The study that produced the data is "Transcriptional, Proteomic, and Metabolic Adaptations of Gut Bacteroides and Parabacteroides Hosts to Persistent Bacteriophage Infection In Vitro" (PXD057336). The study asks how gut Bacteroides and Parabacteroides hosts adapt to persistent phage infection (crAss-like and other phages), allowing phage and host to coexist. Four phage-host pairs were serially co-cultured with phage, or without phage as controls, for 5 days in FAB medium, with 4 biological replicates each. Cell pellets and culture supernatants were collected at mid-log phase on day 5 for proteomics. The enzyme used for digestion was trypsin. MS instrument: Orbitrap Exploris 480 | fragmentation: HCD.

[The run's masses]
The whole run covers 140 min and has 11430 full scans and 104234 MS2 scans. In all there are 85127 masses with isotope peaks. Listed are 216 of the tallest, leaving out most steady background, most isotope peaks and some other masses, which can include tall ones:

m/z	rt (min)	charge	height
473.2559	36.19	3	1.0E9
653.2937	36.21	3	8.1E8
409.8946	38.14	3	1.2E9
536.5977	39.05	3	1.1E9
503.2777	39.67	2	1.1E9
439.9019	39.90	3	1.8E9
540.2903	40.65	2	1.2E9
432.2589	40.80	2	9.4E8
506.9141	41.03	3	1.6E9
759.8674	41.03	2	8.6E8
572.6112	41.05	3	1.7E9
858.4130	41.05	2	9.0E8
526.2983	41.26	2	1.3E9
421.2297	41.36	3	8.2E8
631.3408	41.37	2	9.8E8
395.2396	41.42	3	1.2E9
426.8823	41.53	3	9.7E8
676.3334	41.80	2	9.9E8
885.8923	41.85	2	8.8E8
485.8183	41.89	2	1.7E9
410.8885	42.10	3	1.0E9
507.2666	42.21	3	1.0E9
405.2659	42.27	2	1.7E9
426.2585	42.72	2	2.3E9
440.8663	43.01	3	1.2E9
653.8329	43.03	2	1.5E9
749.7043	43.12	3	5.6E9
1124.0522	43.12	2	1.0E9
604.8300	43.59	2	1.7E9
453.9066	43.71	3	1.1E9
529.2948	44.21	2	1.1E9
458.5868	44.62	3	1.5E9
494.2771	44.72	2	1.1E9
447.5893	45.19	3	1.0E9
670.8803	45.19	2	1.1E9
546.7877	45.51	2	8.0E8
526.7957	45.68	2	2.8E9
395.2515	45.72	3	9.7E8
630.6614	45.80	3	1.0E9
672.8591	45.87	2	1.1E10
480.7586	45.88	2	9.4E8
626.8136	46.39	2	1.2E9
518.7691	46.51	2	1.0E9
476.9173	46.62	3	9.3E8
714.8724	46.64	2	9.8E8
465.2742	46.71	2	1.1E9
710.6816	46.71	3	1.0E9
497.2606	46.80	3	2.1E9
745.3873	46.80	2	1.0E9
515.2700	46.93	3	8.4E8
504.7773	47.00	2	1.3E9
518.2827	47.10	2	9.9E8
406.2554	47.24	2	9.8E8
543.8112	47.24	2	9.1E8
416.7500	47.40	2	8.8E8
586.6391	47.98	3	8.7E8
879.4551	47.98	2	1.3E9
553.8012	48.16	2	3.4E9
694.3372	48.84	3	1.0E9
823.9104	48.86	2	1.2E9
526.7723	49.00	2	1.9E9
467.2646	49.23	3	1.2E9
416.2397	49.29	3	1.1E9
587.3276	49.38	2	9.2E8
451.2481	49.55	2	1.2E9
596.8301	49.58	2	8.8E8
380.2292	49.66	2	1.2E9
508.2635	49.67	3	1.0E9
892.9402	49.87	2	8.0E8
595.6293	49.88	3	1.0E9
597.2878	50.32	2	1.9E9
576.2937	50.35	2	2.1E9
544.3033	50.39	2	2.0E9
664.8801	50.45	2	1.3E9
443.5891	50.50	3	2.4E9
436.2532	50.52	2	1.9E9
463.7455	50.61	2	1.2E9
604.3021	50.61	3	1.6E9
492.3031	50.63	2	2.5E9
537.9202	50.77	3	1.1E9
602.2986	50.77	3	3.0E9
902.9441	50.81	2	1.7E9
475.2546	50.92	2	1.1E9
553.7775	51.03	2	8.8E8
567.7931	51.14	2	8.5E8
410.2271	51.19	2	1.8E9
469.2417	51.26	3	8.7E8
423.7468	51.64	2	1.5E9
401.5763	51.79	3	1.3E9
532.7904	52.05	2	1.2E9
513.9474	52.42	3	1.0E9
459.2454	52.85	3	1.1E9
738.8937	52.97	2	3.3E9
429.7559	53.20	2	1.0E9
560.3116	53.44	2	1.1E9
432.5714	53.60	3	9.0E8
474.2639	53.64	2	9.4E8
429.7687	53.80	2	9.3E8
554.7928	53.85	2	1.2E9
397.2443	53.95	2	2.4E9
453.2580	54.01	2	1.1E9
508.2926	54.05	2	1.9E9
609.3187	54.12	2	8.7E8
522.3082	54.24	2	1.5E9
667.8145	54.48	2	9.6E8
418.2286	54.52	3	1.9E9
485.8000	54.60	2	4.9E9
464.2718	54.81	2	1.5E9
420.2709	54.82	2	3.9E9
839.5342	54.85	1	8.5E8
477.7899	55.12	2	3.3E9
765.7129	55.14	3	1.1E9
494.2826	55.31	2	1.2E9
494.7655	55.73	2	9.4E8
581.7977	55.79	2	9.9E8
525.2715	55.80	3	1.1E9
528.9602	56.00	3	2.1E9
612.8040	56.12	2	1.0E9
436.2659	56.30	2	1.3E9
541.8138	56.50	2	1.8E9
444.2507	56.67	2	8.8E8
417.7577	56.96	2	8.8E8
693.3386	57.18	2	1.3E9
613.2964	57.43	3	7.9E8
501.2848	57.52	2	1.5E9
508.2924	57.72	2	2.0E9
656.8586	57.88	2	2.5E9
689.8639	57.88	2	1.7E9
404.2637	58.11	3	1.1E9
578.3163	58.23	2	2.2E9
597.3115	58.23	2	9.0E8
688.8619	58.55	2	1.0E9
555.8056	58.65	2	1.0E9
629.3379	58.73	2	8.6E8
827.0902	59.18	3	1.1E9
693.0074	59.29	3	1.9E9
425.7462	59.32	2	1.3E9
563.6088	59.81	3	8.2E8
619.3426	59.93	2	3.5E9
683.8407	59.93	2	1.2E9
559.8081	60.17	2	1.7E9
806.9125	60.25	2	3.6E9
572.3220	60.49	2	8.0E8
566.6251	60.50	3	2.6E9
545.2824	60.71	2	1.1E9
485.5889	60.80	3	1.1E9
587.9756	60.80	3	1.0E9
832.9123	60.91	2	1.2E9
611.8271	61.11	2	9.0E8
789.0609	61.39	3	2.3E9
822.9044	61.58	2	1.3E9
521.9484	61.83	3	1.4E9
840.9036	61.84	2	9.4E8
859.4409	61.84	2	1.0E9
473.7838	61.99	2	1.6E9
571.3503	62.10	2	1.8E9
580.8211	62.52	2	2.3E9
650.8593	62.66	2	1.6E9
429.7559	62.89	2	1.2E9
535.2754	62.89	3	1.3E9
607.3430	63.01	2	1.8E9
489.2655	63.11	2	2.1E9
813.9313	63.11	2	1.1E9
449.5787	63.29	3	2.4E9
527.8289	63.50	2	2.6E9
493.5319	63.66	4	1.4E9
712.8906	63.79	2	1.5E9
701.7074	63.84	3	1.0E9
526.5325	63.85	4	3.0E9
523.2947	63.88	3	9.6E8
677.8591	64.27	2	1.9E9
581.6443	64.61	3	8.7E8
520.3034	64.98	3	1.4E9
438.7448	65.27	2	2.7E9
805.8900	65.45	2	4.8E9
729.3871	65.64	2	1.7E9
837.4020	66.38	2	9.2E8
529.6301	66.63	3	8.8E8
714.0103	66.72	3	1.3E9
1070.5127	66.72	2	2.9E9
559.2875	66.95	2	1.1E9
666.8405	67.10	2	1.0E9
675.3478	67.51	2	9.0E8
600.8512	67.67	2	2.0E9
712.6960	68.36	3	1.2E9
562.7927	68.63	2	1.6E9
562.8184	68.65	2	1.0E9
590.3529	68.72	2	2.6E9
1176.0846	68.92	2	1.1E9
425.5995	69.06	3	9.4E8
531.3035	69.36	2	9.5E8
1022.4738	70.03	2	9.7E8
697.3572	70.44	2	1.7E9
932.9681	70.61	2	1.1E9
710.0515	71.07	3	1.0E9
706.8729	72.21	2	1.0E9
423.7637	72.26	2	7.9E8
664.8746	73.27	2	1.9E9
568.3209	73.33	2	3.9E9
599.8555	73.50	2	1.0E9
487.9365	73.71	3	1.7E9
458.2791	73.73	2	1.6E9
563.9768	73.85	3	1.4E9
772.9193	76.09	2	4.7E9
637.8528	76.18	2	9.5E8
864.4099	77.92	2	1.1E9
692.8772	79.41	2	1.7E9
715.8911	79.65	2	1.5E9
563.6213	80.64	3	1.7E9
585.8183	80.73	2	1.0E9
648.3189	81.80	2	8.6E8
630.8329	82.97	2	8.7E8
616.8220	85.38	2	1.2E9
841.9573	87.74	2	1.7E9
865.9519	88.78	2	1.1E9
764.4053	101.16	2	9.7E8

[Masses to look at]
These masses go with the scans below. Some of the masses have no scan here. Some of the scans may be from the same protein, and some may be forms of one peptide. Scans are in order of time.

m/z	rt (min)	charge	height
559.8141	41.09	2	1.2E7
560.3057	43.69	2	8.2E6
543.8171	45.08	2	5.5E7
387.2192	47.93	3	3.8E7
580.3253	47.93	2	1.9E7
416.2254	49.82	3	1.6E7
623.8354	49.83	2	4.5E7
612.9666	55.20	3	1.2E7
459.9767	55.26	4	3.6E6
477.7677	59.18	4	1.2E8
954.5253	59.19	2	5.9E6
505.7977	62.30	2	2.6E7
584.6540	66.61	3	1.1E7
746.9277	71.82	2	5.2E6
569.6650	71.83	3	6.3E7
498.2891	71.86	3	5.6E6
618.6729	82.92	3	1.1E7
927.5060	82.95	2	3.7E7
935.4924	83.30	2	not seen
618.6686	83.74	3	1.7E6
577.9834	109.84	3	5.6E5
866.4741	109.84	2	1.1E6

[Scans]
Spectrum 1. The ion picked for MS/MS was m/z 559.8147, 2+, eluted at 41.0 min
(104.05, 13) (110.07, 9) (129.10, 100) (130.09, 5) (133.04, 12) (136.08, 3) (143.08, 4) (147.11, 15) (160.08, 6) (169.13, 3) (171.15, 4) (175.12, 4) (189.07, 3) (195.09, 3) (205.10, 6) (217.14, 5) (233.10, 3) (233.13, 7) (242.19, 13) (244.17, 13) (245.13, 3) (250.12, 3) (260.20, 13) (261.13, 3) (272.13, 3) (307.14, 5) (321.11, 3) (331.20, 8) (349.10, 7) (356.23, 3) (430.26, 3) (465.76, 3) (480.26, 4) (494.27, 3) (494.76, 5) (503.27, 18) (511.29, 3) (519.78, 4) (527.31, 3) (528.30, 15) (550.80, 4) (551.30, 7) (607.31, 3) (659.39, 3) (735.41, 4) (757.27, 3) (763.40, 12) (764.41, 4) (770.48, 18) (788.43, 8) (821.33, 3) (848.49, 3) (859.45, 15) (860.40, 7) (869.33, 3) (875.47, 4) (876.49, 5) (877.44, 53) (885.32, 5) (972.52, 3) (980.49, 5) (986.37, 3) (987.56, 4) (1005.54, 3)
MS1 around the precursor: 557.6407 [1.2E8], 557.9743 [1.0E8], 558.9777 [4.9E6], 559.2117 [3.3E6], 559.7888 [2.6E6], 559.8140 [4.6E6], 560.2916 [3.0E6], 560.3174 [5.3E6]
Putative peptide: LKNGFEVSPK
Confidence: 99%
Other possibilities: none in contention
Fragment assignments: 147.11 (y1), 244.17 (y2), 331.20 (y3), 430.26 (y4), 763.40 (y7), 877.44 (y8), 1005.54 (y9), 503.27 (y9^2), 242.19 (b2), 356.23 (b3), 788.43 (b7), 972.52 (b9), 129.10 (y1-18), 130.09 (y1-17), 494.27 (y9-18^2), 494.76 (y9-17^2), 550.80 (prec-18^2), 551.30 (prec-17^2)

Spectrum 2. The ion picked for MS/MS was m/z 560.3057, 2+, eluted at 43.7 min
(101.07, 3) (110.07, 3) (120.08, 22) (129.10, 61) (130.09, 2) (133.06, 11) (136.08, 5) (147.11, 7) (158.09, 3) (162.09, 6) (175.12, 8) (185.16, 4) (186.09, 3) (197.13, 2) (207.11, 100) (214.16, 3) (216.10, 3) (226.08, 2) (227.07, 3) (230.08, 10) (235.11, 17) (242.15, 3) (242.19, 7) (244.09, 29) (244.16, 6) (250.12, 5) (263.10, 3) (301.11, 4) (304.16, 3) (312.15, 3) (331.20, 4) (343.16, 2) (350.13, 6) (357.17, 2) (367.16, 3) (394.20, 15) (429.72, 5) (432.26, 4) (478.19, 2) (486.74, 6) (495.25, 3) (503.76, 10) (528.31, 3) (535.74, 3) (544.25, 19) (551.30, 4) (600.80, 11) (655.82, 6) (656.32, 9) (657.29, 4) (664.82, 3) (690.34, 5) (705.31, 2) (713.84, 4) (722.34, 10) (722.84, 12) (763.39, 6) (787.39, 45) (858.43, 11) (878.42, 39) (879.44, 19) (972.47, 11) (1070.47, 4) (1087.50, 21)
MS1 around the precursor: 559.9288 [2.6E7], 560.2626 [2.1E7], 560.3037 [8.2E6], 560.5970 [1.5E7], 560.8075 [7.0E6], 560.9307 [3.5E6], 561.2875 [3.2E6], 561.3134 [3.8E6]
Against scan 1, the neutral mass is about 0.98 Da heavier. Recurring here: that scan's b2, y1, y2, y3 and y7. Shifted by that mass, divided by the ion's charge: that scan's y8 to 878.42, y9^2 to 503.76.
Putative peptide: LKN[+0.9840]GFEVSPK
Confidence: 99%
Other possibilities: none in contention
Fragment assignments: 147.11 (y1), 244.16 (y2), 331.20 (y3), 763.39 (y7), 878.42 (y8), 503.76 (y9^2), 242.19 (b2), 690.34 (b6), 129.10 (y1-18), 130.09 (y1-17), 495.25 (y9-17^2), 858.43 (b8-18), 429.72 (b8-18^2), 551.30 (prec-18^2), 120.08 (imm(F))

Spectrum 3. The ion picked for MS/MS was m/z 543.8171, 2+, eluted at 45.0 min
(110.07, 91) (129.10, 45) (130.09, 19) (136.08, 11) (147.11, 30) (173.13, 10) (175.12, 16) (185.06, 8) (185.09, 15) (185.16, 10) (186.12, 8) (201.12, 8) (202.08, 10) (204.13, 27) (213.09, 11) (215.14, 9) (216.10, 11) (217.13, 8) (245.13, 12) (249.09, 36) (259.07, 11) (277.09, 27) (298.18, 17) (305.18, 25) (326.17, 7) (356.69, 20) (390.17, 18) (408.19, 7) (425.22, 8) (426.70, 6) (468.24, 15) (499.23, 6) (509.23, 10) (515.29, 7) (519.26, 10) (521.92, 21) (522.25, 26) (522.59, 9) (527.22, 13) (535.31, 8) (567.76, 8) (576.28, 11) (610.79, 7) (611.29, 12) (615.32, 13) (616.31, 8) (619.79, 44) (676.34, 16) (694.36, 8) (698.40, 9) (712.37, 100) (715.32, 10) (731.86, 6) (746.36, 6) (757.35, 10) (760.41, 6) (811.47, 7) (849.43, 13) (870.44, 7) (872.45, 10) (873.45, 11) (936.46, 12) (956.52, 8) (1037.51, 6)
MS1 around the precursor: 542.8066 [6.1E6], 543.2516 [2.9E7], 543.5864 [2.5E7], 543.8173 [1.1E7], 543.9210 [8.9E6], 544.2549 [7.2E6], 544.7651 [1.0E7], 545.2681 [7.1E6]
Putative peptide: IGRIEELTR
Confidence: 90%
Other possibilities: none in contention
Fragment assignments: 175.12 (y1), 760.41 (y6), 811.47 (b7), 956.52 (y8-17), 535.31 (prec-17^2)
Probably mixed in: M[+15.9949]EISNTSHPFYTGK (3+, m/z 543.25): 147.11 (y1), 204.13 (y2), 277.09 (b2), 305.18 (y3), 390.17 (b3), 615.32 (y5), 712.37 (y6), 936.46 (y8)

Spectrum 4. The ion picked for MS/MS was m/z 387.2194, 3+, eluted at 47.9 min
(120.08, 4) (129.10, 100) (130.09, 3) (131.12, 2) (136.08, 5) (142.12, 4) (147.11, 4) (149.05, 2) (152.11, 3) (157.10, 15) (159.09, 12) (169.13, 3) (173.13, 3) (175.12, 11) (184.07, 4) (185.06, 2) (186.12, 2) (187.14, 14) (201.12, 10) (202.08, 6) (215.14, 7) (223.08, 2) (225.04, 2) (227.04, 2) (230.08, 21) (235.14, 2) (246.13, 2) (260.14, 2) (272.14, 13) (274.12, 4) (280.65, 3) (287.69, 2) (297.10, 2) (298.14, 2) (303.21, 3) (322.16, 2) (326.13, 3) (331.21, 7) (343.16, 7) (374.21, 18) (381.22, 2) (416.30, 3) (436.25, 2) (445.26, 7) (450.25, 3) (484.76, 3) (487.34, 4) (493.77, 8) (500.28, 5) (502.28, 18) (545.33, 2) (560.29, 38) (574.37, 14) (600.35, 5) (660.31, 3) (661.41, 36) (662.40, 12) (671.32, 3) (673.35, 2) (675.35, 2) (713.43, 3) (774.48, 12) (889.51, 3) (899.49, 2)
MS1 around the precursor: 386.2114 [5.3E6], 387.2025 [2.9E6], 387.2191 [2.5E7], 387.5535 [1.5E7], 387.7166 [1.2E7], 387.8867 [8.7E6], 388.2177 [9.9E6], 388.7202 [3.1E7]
Putative peptide: GVNDLSSALKR
Confidence: 99%
Other possibilities: none in contention
Fragment assignments: 175.12 (y1), 303.21 (y2), 416.30 (y3), 487.34 (y4), 574.37 (y5), 287.69 (y5^2), 661.41 (y6), 331.21 (y6^2), 774.48 (y7), 889.51 (y8), 445.26 (y8^2), 502.28 (y9^2), 157.10 (b2), 436.25 (y8-18^2), 493.77 (y9-17^2), 484.76 (b10-17^2), 129.10 (a2), 381.22 (prec-18^3), 173.13 (int(LS-28)), 201.12 (int(LS)), 202.08 (int(ND-28)), 230.08 (int(ND)), 343.16 (int(NDL))

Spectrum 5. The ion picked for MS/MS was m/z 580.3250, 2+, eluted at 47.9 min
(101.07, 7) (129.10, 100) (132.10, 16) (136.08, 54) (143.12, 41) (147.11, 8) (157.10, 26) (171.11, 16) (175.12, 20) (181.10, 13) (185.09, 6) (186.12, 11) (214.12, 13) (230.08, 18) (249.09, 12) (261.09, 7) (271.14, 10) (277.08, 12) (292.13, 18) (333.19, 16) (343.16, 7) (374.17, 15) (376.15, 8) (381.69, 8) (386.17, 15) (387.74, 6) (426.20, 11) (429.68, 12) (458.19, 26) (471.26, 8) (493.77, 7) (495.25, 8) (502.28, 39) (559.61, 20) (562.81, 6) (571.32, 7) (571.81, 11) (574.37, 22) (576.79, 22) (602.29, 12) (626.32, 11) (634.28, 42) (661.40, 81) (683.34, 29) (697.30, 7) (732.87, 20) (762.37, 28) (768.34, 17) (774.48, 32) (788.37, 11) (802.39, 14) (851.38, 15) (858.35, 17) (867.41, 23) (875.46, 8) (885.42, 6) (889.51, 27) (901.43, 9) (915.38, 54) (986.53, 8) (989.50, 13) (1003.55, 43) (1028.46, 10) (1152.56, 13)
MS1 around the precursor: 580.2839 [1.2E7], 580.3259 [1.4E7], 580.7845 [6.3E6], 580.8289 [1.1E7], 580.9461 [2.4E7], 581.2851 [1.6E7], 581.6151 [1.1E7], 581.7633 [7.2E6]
Same neutral mass as scan 4, in a different charge state and at about the same time. Shared peaks include scan 4's b2, y1, y5, y6, y7, y8 and y9^2.
Putative peptide: GVNDLSSALKR
Confidence: 99%
Other possibilities: none in contention
Fragment assignments: 175.12 (y1), 574.37 (y5), 661.40 (y6), 774.48 (y7), 387.74 (y7^2), 889.51 (y8), 1003.55 (y9), 502.28 (y9^2), 157.10 (b2), 271.14 (b3), 386.17 (b4), 986.53 (y9-17), 493.77 (y9-17^2), 129.10 (a2), 571.32 (prec-18^2), 571.81 (prec-17^2), 343.16 (int(NDL))
Probably mixed in: M[+15.9949]EVNVYNIKGEDTGR (3+, m/z 580.95): 277.08 (b2), 333.19 (y3), 376.15 (b3), 634.28 (y6), 762.37 (y7), 875.46 (y8), 989.50 (y9), 1152.56 (y10)

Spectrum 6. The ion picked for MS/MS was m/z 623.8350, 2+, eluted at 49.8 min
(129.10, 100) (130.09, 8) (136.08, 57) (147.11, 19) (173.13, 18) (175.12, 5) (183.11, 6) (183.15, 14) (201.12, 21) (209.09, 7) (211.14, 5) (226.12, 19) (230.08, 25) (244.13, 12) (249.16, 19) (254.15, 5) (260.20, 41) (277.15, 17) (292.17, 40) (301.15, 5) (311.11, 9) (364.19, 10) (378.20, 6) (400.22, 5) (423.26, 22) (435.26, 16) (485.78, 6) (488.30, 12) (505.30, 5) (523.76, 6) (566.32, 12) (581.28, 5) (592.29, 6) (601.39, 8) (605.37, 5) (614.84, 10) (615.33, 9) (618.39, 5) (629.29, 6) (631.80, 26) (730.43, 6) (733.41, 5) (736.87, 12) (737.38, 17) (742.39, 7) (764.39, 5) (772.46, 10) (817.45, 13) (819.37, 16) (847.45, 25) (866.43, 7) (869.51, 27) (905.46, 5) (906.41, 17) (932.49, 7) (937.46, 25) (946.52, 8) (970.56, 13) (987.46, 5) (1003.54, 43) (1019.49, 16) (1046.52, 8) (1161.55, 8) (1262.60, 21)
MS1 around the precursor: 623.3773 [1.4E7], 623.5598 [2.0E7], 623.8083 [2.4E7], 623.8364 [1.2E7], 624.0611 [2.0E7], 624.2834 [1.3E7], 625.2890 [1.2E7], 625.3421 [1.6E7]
Putative peptide: DKGVNDLSSALK
Confidence: 99%
Other possibilities: none in contention
Fragment assignments: 147.11 (y1), 260.20 (y2), 505.30 (y5), 618.39 (y6), 733.41 (y7), 847.45 (y8), 946.52 (y9), 1003.54 (y10), 566.32 (y11^2), 244.13 (b2), 301.15 (b3), 400.22 (b4), 629.29 (b6), 987.46 (b10), 129.10 (y1-18), 130.09 (y1-17), 226.12 (b2-18), 614.84 (prec-18^2)
Probably mixed in: LSAAGRGEYNPITDNDSELGKQR (4+, m/z 623.56): 175.12 (y1), 201.12 (b2), 488.30 (y4), 742.39 (b8), 817.45 (y7), 1019.49 (b10), 1046.52 (y9), 1161.55 (y10), 1262.60 (y11)

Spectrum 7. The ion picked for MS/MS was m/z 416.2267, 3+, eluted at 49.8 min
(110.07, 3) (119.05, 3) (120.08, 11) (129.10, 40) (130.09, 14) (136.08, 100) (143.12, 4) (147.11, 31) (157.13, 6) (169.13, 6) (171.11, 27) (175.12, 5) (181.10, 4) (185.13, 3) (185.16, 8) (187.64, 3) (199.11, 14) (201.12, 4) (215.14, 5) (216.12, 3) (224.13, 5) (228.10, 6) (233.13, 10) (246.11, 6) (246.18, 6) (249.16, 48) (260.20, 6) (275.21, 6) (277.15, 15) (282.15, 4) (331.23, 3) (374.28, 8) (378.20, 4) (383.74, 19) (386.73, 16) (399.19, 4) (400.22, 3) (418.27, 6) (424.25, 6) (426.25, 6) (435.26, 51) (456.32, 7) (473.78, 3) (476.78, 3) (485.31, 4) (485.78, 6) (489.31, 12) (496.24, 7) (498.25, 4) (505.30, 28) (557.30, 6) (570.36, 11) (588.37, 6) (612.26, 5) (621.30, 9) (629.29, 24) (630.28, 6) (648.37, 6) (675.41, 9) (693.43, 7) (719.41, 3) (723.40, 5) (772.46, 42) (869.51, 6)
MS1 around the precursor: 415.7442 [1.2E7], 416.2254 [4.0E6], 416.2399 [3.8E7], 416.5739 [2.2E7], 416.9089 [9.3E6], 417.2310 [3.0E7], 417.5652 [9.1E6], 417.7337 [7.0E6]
The same neutral mass as scan 6, in a different charge state and at about the same time. Recurring here: that scan's b4, b6, y1, y2 and y5.
Putative peptide: DKGVNDLSSALK
Confidence: 99%
Other possibilities: none in contention
Fragment assignments: 147.11 (y1), 260.20 (y2), 331.23 (y3), 418.27 (y4), 505.30 (y5), 400.22 (b4), 629.29 (b6), 129.10 (y1-18), 130.09 (y1-17), 201.12 (y4-17^2), 612.26 (b6-17)
Probably mixed in: YLTPPSVDVKK (3+, m/z 416.24): 275.21 (y2), 277.15 (b2), 374.28 (y3), 378.20 (b3), 489.31 (y4), 588.37 (y5), 675.41 (y6), 772.46 (y7), 869.51 (y8)

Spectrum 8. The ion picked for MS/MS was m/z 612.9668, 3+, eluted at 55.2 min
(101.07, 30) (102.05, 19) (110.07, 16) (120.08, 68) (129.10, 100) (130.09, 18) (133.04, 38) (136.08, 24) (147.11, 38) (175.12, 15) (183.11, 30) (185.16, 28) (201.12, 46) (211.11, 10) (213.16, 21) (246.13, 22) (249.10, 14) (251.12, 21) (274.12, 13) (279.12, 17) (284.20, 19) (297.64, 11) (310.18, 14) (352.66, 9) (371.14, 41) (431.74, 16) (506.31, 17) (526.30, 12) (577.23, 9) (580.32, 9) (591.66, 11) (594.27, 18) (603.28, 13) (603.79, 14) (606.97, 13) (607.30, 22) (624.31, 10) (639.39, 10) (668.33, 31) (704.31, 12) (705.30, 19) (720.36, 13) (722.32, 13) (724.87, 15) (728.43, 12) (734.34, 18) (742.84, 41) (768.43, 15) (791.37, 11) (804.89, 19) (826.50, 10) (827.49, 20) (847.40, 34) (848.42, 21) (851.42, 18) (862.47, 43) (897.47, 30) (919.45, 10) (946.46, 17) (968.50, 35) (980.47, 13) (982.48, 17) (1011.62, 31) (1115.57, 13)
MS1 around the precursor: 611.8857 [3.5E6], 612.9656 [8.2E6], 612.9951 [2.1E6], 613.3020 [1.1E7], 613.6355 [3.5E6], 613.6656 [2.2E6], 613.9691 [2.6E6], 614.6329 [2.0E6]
Putative peptide: QHAEQQFAEELHELK
Confidence: 99%
Other possibilities: none in contention
Fragment assignments: 147.11 (y1), 526.30 (y4), 639.39 (y5), 768.43 (y6), 897.47 (y7), 968.50 (y8), 1115.57 (y9), 594.27 (b5), 297.64 (b5^2), 722.32 (b6), 129.10 (y1-18), 130.09 (y1-17), 249.10 (b2-17), 577.23 (b5-17), 704.31 (b6-18), 705.30 (b6-17), 352.66 (b6-18^2), 101.07 (a1), 606.97 (prec-18^3), 607.30 (prec-17^3), 102.05 (imm(E)), 110.07 (imm(H)), 120.08 (imm(F))

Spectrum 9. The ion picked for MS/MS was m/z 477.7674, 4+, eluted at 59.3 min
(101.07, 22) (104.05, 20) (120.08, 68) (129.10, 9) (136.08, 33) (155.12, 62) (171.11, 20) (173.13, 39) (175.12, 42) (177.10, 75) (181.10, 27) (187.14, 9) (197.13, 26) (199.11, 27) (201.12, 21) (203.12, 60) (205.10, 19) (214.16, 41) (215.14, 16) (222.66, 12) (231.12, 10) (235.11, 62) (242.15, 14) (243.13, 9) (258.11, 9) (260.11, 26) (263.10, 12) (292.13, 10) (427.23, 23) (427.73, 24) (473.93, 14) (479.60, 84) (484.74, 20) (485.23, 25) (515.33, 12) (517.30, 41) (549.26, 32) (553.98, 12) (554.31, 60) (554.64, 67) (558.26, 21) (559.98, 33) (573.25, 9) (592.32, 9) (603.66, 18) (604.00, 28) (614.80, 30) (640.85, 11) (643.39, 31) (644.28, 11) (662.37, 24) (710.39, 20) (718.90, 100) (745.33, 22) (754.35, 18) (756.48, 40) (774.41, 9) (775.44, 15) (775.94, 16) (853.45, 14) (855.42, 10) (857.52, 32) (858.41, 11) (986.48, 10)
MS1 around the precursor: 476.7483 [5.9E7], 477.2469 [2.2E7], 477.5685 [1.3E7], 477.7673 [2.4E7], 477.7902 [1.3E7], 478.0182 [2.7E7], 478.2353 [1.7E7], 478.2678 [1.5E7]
Putative peptide: VMQLPAERPALEEIRR
Confidence: 90%
Other possibilities: none in contention
Fragment assignments: 175.12 (y1), 222.66 (y3^2), 718.90 (y12^2), 479.60 (y12^3), 775.44 (y13^2), 517.30 (y13^3), 559.98 (y14^3), 603.66 (y15^3), 231.12 (b2), 710.39 (y12-17^2), 203.12 (a2), 101.07 (imm(Q)), 104.05 (imm(M)), 604.00 (y15^3 isotope), 775.94 (y13^2 isotope)
Probably mixed in: GFIEQLTAHC[+57.0215]EK (3+, m/z 478.23): 205.10 (b2), 573.25 (y4), 644.28 (y5), 745.33 (y6), 858.41 (y7), 986.48 (y8)

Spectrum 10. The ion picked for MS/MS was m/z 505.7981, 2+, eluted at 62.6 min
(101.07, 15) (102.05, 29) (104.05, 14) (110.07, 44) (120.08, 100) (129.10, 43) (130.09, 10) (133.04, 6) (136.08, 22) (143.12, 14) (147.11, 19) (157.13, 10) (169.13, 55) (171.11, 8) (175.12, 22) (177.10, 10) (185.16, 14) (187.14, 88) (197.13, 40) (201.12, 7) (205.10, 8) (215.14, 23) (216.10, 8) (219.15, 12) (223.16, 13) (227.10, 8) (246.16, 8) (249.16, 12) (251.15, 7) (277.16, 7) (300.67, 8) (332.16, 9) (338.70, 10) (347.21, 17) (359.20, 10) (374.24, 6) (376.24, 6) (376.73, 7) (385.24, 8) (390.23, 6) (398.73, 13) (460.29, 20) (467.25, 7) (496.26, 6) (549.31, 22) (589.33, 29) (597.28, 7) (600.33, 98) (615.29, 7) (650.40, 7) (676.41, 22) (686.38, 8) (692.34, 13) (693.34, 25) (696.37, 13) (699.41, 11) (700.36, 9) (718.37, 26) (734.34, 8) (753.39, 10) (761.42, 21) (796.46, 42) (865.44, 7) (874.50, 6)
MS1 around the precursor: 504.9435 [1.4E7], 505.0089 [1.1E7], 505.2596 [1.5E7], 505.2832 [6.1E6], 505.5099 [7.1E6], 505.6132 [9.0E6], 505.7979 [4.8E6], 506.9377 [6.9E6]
Putative peptide: TLPVPELNK
Confidence: 99%
Other possibilities: none in contention
Fragment assignments: 147.11 (y1), 374.24 (y3), 600.33 (y5), 300.67 (y5^2), 699.41 (y6), 796.46 (y7), 398.73 (y7^2), 215.14 (b2), 129.10 (y1-18), 130.09 (y1-17), 197.13 (b2-18), 187.14 (a2), 102.05 (imm(E))
Probably mixed in: HKIIGTFEEITAR (3+, m/z 505.62): 175.12 (y1), 246.16 (y2), 460.29 (y4), 589.33 (y5), 650.40 (b6), 718.37 (y6), 865.44 (y7)

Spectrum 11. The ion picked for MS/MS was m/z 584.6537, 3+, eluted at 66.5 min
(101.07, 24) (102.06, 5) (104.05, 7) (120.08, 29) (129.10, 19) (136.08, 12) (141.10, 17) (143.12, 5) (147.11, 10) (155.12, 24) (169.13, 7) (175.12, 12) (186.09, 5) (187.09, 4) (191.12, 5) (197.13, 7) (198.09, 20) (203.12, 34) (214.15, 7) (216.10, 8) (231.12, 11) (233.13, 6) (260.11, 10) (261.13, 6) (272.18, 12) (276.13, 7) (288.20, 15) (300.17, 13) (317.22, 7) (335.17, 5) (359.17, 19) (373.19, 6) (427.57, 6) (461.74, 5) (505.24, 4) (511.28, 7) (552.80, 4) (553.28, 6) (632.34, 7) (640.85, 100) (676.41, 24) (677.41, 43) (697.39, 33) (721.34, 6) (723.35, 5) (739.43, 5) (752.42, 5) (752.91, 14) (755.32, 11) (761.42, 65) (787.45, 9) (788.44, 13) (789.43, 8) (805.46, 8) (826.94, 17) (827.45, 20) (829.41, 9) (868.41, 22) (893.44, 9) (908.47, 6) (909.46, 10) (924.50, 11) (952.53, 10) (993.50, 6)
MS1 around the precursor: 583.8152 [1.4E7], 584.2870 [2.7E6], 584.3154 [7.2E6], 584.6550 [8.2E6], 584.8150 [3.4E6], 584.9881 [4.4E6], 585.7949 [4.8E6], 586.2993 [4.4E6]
Compared with scan 9, the neutral mass is about 156.10 Da lighter. The peaks in common include scan 9's b2 and y1. Shifted by that mass, divided by the ion's charge: that scan's y12^2 to 640.85 (y11^2 here), y13^2 to 697.39 (y12^2 here).
Putative peptide: VMQLPAERPALEEIR
Confidence: 99%
Other possibilities: none in contention
Fragment assignments: 175.12 (y1), 288.20 (y2), 640.85 (y11^2), 697.39 (y12^2), 761.42 (y13^2), 826.94 (y14^2), 231.12 (b2), 359.17 (b3), 632.34 (y11-17^2), 752.42 (y13-18^2), 752.91 (y13-17^2), 908.47 (b8-17), 203.12 (a2), 260.11 (int(MQ)), 373.19 (int(MQL)), 101.07 (imm(Q)), 102.06 (imm(E)), 104.05 (imm(M)), 827.45 (y14^2 isotope)

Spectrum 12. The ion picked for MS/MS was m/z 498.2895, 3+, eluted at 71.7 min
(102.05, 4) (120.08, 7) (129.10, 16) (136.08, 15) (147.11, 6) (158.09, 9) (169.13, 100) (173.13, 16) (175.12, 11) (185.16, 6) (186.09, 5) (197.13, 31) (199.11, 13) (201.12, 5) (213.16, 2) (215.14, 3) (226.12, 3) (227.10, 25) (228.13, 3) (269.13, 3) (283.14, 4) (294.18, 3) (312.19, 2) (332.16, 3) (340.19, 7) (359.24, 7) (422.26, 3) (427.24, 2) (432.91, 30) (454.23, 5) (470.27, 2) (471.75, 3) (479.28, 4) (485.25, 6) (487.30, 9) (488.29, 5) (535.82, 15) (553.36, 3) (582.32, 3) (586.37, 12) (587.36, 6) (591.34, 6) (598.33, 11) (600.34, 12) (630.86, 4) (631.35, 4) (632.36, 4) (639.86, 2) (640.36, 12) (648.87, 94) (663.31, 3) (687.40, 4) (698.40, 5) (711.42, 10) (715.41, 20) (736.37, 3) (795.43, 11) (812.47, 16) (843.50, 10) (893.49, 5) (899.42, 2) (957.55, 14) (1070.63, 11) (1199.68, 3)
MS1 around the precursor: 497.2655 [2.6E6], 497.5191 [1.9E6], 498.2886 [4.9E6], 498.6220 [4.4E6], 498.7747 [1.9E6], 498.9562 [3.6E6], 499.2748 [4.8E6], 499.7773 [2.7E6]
Putative peptide: PVPELNKEVQAIR
Confidence: 99%
Other possibilities: none in contention
Fragment assignments: 175.12 (y1), 359.24 (y3), 487.30 (y4), 586.37 (y5), 715.41 (y6), 843.50 (y7), 422.26 (y7^2), 957.55 (y8), 479.28 (y8^2), 1070.63 (y9), 535.82 (y9^2), 1199.68 (y10), 600.34 (y10^2), 648.87 (y11^2), 432.91 (y11^3), 698.40 (y12^2), 197.13 (b2), 294.18 (b3), 158.09 (y1-17), 470.27 (y4-17), 591.34 (y10-18^2), 639.86 (y11-18^2), 640.36 (y11-17^2), 169.13 (a2), 199.11 (int(PE-28)), 227.10 (int(PE)), 228.13 (int(LN)), 340.19 (int(PEL)), 454.23 (int(PELN)), 582.32 (int(PELNK)), 102.05 (imm(E))

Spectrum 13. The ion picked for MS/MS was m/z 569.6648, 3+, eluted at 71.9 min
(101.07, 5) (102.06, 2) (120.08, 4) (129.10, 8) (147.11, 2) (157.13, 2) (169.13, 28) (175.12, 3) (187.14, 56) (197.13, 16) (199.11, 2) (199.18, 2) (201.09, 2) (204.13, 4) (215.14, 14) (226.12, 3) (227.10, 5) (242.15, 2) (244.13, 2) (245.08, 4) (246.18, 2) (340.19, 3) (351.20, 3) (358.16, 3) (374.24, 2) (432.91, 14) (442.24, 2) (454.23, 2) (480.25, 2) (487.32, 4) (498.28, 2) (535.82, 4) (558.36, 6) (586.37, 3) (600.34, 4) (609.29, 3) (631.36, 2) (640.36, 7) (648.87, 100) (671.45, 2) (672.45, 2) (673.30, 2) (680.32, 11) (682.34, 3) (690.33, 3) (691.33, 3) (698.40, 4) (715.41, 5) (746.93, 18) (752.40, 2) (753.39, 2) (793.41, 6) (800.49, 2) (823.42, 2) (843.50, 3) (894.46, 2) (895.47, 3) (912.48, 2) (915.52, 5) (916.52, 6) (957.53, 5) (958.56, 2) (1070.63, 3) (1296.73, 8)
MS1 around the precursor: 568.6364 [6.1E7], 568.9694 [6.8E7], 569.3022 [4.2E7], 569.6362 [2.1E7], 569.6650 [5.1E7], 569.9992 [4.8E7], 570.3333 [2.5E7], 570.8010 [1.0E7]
Relative to scan 12, this peptide measures about 214.13 Da heavier. The two peak together, so the shorter may have broken off the longer in the ion source. The peaks in common include that scan's y5, y6, y7, y9, y9^2, y10^2, y11^2 and y12^2.
Putative peptide: TLPVPELNKEVQAIR
Confidence: 99%
Other possibilities: none in contention
Fragment assignments: 175.12 (y1), 586.37 (y5), 715.41 (y6), 843.50 (y7), 1070.63 (y9), 535.82 (y9^2), 600.34 (y10^2), 1296.73 (y11), 648.87 (y11^2), 698.40 (y12^2), 746.93 (y13^2), 498.28 (y13^3), 215.14 (b2), 640.36 (y11-17^2), 197.13 (b2-18), 187.14 (a2), 199.11 (int(PE-28)), 227.10 (int(PE)), 340.19 (int(PEL)), 454.23 (int(PELN)), 101.07 (imm(Q)), 102.06 (imm(E))
Probably mixed in: DKFGNQVDELALQVK (3+, m/z 568.64): 147.11 (y1), 244.13 (b2), 246.18 (y2), 374.24 (y3), 558.36 (y5), 800.49 (y7), 915.52 (y8)

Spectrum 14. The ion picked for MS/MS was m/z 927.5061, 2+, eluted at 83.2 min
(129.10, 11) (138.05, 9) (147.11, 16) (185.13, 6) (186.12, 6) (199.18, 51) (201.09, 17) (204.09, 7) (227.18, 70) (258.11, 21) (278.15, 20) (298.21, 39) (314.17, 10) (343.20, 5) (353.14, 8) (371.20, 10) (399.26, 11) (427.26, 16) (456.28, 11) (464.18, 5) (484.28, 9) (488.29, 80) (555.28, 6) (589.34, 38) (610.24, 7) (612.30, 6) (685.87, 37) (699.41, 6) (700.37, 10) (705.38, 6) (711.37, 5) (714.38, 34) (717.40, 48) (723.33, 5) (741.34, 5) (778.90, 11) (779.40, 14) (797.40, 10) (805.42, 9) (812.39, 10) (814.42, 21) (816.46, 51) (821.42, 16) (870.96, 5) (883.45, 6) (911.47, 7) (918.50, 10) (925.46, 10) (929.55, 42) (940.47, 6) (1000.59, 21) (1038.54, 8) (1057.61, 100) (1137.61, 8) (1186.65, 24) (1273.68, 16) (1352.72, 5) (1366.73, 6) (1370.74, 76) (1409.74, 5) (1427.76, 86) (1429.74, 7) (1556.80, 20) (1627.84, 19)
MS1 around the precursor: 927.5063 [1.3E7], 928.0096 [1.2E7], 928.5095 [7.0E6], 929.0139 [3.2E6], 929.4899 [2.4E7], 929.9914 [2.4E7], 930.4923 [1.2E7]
Putative peptide: LLAEGPSEGALVQTPIMK
Confidence: 99%
Other possibilities: none in contention
Fragment assignments: 147.11 (y1), 278.15 (y2), 488.29 (y4), 589.34 (y5), 717.40 (y6), 816.46 (y7), 929.55 (y8), 1000.59 (y9), 1057.61 (y10), 1186.65 (y11), 1273.68 (y12), 1370.74 (y13), 685.87 (y13^2), 1427.76 (y14), 714.38 (y14^2), 1556.80 (y15), 778.90 (y15^2), 1627.84 (y16), 814.42 (y16^2), 870.96 (y17^2), 227.18 (b2), 298.21 (b3), 427.26 (b4), 484.28 (b5), 797.40 (b8), 925.46 (b10), 1038.54 (b11), 1137.61 (b12), 1366.73 (b14), 129.10 (y1-18), 700.37 (y6-17), 1352.72 (y13-18), 1409.74 (y14-18), 705.38 (y14-18^2), 805.42 (y16-18^2), 779.40 (b8-18), 199.18 (a2), 399.26 (a4), 456.28 (a5), 918.50 (prec-18^2), 185.13 (int(LA)), 201.09 (int(AE)), 258.11 (int(AEG)), 314.17 (int(LAE)), 555.28 (int(PSEGAL))

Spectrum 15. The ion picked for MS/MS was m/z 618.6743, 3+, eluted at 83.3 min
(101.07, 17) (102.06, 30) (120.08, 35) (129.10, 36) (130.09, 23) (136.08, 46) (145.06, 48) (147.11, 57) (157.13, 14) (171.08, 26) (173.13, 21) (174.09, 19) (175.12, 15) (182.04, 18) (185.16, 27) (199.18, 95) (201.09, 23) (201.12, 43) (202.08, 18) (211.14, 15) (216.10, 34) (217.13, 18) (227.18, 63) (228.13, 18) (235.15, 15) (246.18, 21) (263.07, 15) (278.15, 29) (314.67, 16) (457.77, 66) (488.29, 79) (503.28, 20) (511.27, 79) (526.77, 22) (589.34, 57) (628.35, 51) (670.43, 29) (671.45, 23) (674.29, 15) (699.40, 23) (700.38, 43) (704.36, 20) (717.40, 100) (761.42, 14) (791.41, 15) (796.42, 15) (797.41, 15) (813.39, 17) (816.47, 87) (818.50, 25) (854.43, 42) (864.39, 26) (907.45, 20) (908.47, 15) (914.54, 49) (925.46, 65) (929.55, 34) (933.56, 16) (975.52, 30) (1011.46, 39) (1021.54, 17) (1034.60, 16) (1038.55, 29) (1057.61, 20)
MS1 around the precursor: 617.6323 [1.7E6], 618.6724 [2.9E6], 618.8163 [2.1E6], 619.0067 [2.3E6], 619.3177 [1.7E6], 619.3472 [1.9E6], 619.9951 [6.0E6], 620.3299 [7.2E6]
The same neutral mass as scan 14, in a different charge state and at about the same time. Shared peaks include that scan's y1, y2, y4, y5, y6, y7, y8 and y10.
Putative peptide: LLAEGPSEGALVQTPIMK
Confidence: 99%
Other possibilities: none in contention
Fragment assignments: 147.11 (y1), 278.15 (y2), 488.29 (y4), 589.34 (y5), 717.40 (y6), 816.47 (y7), 929.55 (y8), 1057.61 (y10), 227.18 (b2), 797.41 (b8), 854.43 (b9), 925.46 (b10), 1038.55 (b11), 129.10 (y1-18), 130.09 (y1-17), 700.38 (y6-17), 907.45 (b10-18), 199.18 (a2), 201.09 (int(AE)), 211.14 (int(PI)), 228.13 (int(VQ)), 101.07 (imm(Q)), 102.06 (imm(E))

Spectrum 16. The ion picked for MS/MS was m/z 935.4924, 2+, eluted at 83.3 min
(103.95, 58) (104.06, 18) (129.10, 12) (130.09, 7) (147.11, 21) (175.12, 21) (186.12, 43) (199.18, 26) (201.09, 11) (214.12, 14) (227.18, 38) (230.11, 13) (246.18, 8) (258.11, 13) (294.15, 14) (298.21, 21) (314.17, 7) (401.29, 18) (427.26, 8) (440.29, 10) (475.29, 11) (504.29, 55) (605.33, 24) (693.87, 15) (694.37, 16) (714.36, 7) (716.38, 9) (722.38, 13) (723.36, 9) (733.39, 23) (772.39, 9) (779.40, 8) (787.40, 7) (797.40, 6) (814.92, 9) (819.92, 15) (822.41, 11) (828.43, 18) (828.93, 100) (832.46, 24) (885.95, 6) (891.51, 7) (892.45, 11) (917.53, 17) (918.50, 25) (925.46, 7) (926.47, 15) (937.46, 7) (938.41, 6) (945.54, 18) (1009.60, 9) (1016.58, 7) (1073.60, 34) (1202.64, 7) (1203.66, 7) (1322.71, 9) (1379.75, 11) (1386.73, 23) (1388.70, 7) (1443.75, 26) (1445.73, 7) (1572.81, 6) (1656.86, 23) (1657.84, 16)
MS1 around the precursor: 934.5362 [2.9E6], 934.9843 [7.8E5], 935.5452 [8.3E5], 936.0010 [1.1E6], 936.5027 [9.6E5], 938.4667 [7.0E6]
Compared with scan 15, this peptide measures about 15.97 Da heavier. The peaks in common include scan 15's b2, b8, b10 and y1. Moved by the same mass: that scan's y8 to 945.54.
Putative peptide: LLAEGPSEGALVQTPIM[+15.9949]K
Confidence: 90%
Other possibilities: none in contention
Fragment assignments: 147.11 (y1), 294.15 (y2), 504.29 (y4), 605.33 (y5), 733.39 (y6), 832.46 (y7), 945.54 (y8), 1016.58 (y9), 1073.60 (y10), 1202.64 (y11), 1386.73 (y13), 693.87 (y13^2), 1443.75 (y14), 722.38 (y14^2), 822.41 (y16^2), 227.18 (b2), 298.21 (b3), 427.26 (b4), 797.40 (b8), 925.46 (b10), 129.10 (y1-18), 130.09 (y1-17), 440.29 (y4-64), 1009.60 (y10-64), 1379.75 (y14-64), 779.40 (b8-18), 199.18 (a2), 201.09 (int(AE)), 230.11 (int(QT)), 258.11 (int(AEG)), 314.17 (int(LAE)), 694.37 (y13^2 isotope), 1203.66 (y11 isotope)

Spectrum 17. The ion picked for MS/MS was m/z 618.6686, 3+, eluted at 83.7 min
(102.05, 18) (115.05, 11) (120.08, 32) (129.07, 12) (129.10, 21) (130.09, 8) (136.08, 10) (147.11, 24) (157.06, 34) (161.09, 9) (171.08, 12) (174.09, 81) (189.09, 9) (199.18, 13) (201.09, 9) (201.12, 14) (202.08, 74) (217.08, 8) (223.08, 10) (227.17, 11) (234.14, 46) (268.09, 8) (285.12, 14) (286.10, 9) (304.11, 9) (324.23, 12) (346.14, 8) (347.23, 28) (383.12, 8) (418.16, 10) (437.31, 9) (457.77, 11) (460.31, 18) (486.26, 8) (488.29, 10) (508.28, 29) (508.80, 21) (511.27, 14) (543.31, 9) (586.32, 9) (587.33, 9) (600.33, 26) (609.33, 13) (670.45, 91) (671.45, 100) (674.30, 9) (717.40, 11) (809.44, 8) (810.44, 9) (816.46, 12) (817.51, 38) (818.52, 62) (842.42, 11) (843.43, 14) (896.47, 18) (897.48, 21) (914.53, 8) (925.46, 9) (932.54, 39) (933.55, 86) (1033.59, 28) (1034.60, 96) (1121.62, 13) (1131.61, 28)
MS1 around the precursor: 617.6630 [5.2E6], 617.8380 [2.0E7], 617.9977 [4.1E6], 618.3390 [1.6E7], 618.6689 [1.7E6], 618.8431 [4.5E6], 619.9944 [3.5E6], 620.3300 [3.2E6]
The same neutral mass as scan 14, in a different charge state. Shared peaks include that scan's b2, b10, y1, y4, y6 and y7.
Putative peptide: LLAEGPSEGALVQTPIMK
Confidence: 90%
Other possibilities: none in contention
Fragment assignments: 147.11 (y1), 488.29 (y4), 717.40 (y6), 816.46 (y7), 227.17 (b2), 925.46 (b10), 129.10 (y1-18), 130.09 (y1-17), 199.18 (a2), 102.05 (imm(E))
Probably mixed in: NSTDFPLLLSK (2+, m/z 617.84): 202.08 (b2), 234.14 (y2), 347.23 (y3), 418.16 (b4), 460.31 (y4), 670.45 (y6), 817.51 (y7), 932.54 (y8), 1033.59 (y9)

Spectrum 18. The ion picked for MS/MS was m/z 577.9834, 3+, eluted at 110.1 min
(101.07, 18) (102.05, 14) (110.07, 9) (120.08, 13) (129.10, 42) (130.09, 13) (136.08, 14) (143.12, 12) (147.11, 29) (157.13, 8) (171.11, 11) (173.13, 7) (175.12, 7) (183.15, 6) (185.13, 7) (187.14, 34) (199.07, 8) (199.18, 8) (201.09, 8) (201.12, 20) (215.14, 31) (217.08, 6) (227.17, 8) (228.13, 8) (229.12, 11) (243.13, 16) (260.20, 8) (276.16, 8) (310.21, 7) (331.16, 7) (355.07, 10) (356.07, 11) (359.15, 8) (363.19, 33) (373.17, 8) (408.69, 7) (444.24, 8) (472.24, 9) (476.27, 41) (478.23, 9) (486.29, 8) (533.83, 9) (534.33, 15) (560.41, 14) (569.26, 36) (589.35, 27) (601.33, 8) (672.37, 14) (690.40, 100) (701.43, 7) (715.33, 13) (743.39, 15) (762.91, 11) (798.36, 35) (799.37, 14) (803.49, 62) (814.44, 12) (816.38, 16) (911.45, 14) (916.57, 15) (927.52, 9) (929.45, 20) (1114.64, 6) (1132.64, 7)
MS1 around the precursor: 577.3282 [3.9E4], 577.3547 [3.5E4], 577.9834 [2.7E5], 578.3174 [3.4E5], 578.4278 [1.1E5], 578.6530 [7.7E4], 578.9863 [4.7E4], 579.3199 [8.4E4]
Putative peptide: IGSDVQDTLITILSEK
Confidence: 99%
Other possibilities: none in contention
Fragment assignments: 147.11 (y1), 276.16 (y2), 363.19 (y3), 476.27 (y4), 589.35 (y5), 690.40 (y6), 803.49 (y7), 916.57 (y8), 1132.64 (y10), 171.11 (b2), 373.17 (b4), 472.24 (b5), 715.33 (b7), 816.38 (b8), 929.45 (b9), 129.10 (y1-18), 130.09 (y1-17), 1114.64 (y10-18), 798.36 (b8-18), 911.45 (b9-18), 143.12 (a2), 444.24 (a5), 173.13 (int(LS-28)), 187.14 (int(TL-28)), 199.07 (int(DT-18)), 199.18 (int(LI-28)), 201.12 (int(LS)), 215.14 (int(TL)), 217.08 (int(DT)), 227.17 (int(LI)), 228.13 (int(VQ)), 359.15 (int(GSDV)), 101.07 (imm(Q)), 102.05 (imm(E))

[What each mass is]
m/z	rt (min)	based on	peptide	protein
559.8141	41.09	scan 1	LKNGFEVSPK	ATPase (A0A3E4KW68)
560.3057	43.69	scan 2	LKN[+0.9840]GFEVSPK	ATPase (A0A3E4KW68)
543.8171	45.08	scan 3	IGRIEELTR	ATPase (A0A3E4KW68)
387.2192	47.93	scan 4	GVNDLSSALKR	ATPase (A0A3E4KW68)
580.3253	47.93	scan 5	GVNDLSSALKR	ATPase (A0A3E4KW68)
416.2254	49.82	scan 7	DKGVNDLSSALK	ATPase (A0A3E4KW68)
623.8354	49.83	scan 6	DKGVNDLSSALK	ATPase (A0A3E4KW68)
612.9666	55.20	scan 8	QHAEQQFAEELHELK	ATPase (A0A3E4KW68)
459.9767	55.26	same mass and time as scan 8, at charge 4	QHAEQQFAEELHELK	ATPase (A0A3E4KW68)
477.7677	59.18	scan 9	VMQLPAERPALEEIRR	ATPase (A0A3E4KW68)
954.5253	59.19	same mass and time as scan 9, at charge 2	VMQLPAERPALEEIRR	ATPase (A0A3E4KW68)
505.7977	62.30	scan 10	TLPVPELNK	ATPase (A0A3E4KW68)
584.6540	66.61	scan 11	VMQLPAERPALEEIR	ATPase (A0A3E4KW68)
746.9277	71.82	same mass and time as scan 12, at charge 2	PVPELNKEVQAIR	ATPase (A0A3E4KW68)
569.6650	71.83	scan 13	TLPVPELNKEVQAIR	ATPase (A0A3E4KW68)
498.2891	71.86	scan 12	PVPELNKEVQAIR	ATPase (A0A3E4KW68)
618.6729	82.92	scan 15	LLAEGPSEGALVQTPIMK	ATPase (A0A3E4KW68)
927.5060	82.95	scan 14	LLAEGPSEGALVQTPIMK	ATPase (A0A3E4KW68)
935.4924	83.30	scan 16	LLAEGPSEGALVQTPIM[+15.9949]K	ATPase (A0A3E4KW68)
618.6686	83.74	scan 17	LLAEGPSEGALVQTPIMK	ATPase (A0A3E4KW68)
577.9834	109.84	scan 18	IGSDVQDTLITILSEK	ATPase (A0A3E4KW68)
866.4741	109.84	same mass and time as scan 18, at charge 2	IGSDVQDTLITILSEK	ATPase (A0A3E4KW68)

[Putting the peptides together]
- Scans 1, 2, 3, 4, 5, 6, 7, 8, 9, 10, 11, 12, 13, 14, 15, 16, 17 and 18: 12 peptides of ATPase (DWX27_07530, A0A3E4KW68, Bacteroides intestinalis). These scans cover residues 7-21, 48-57, 127-144, 151-190, 202-214 and 244-259 of its 359 residues.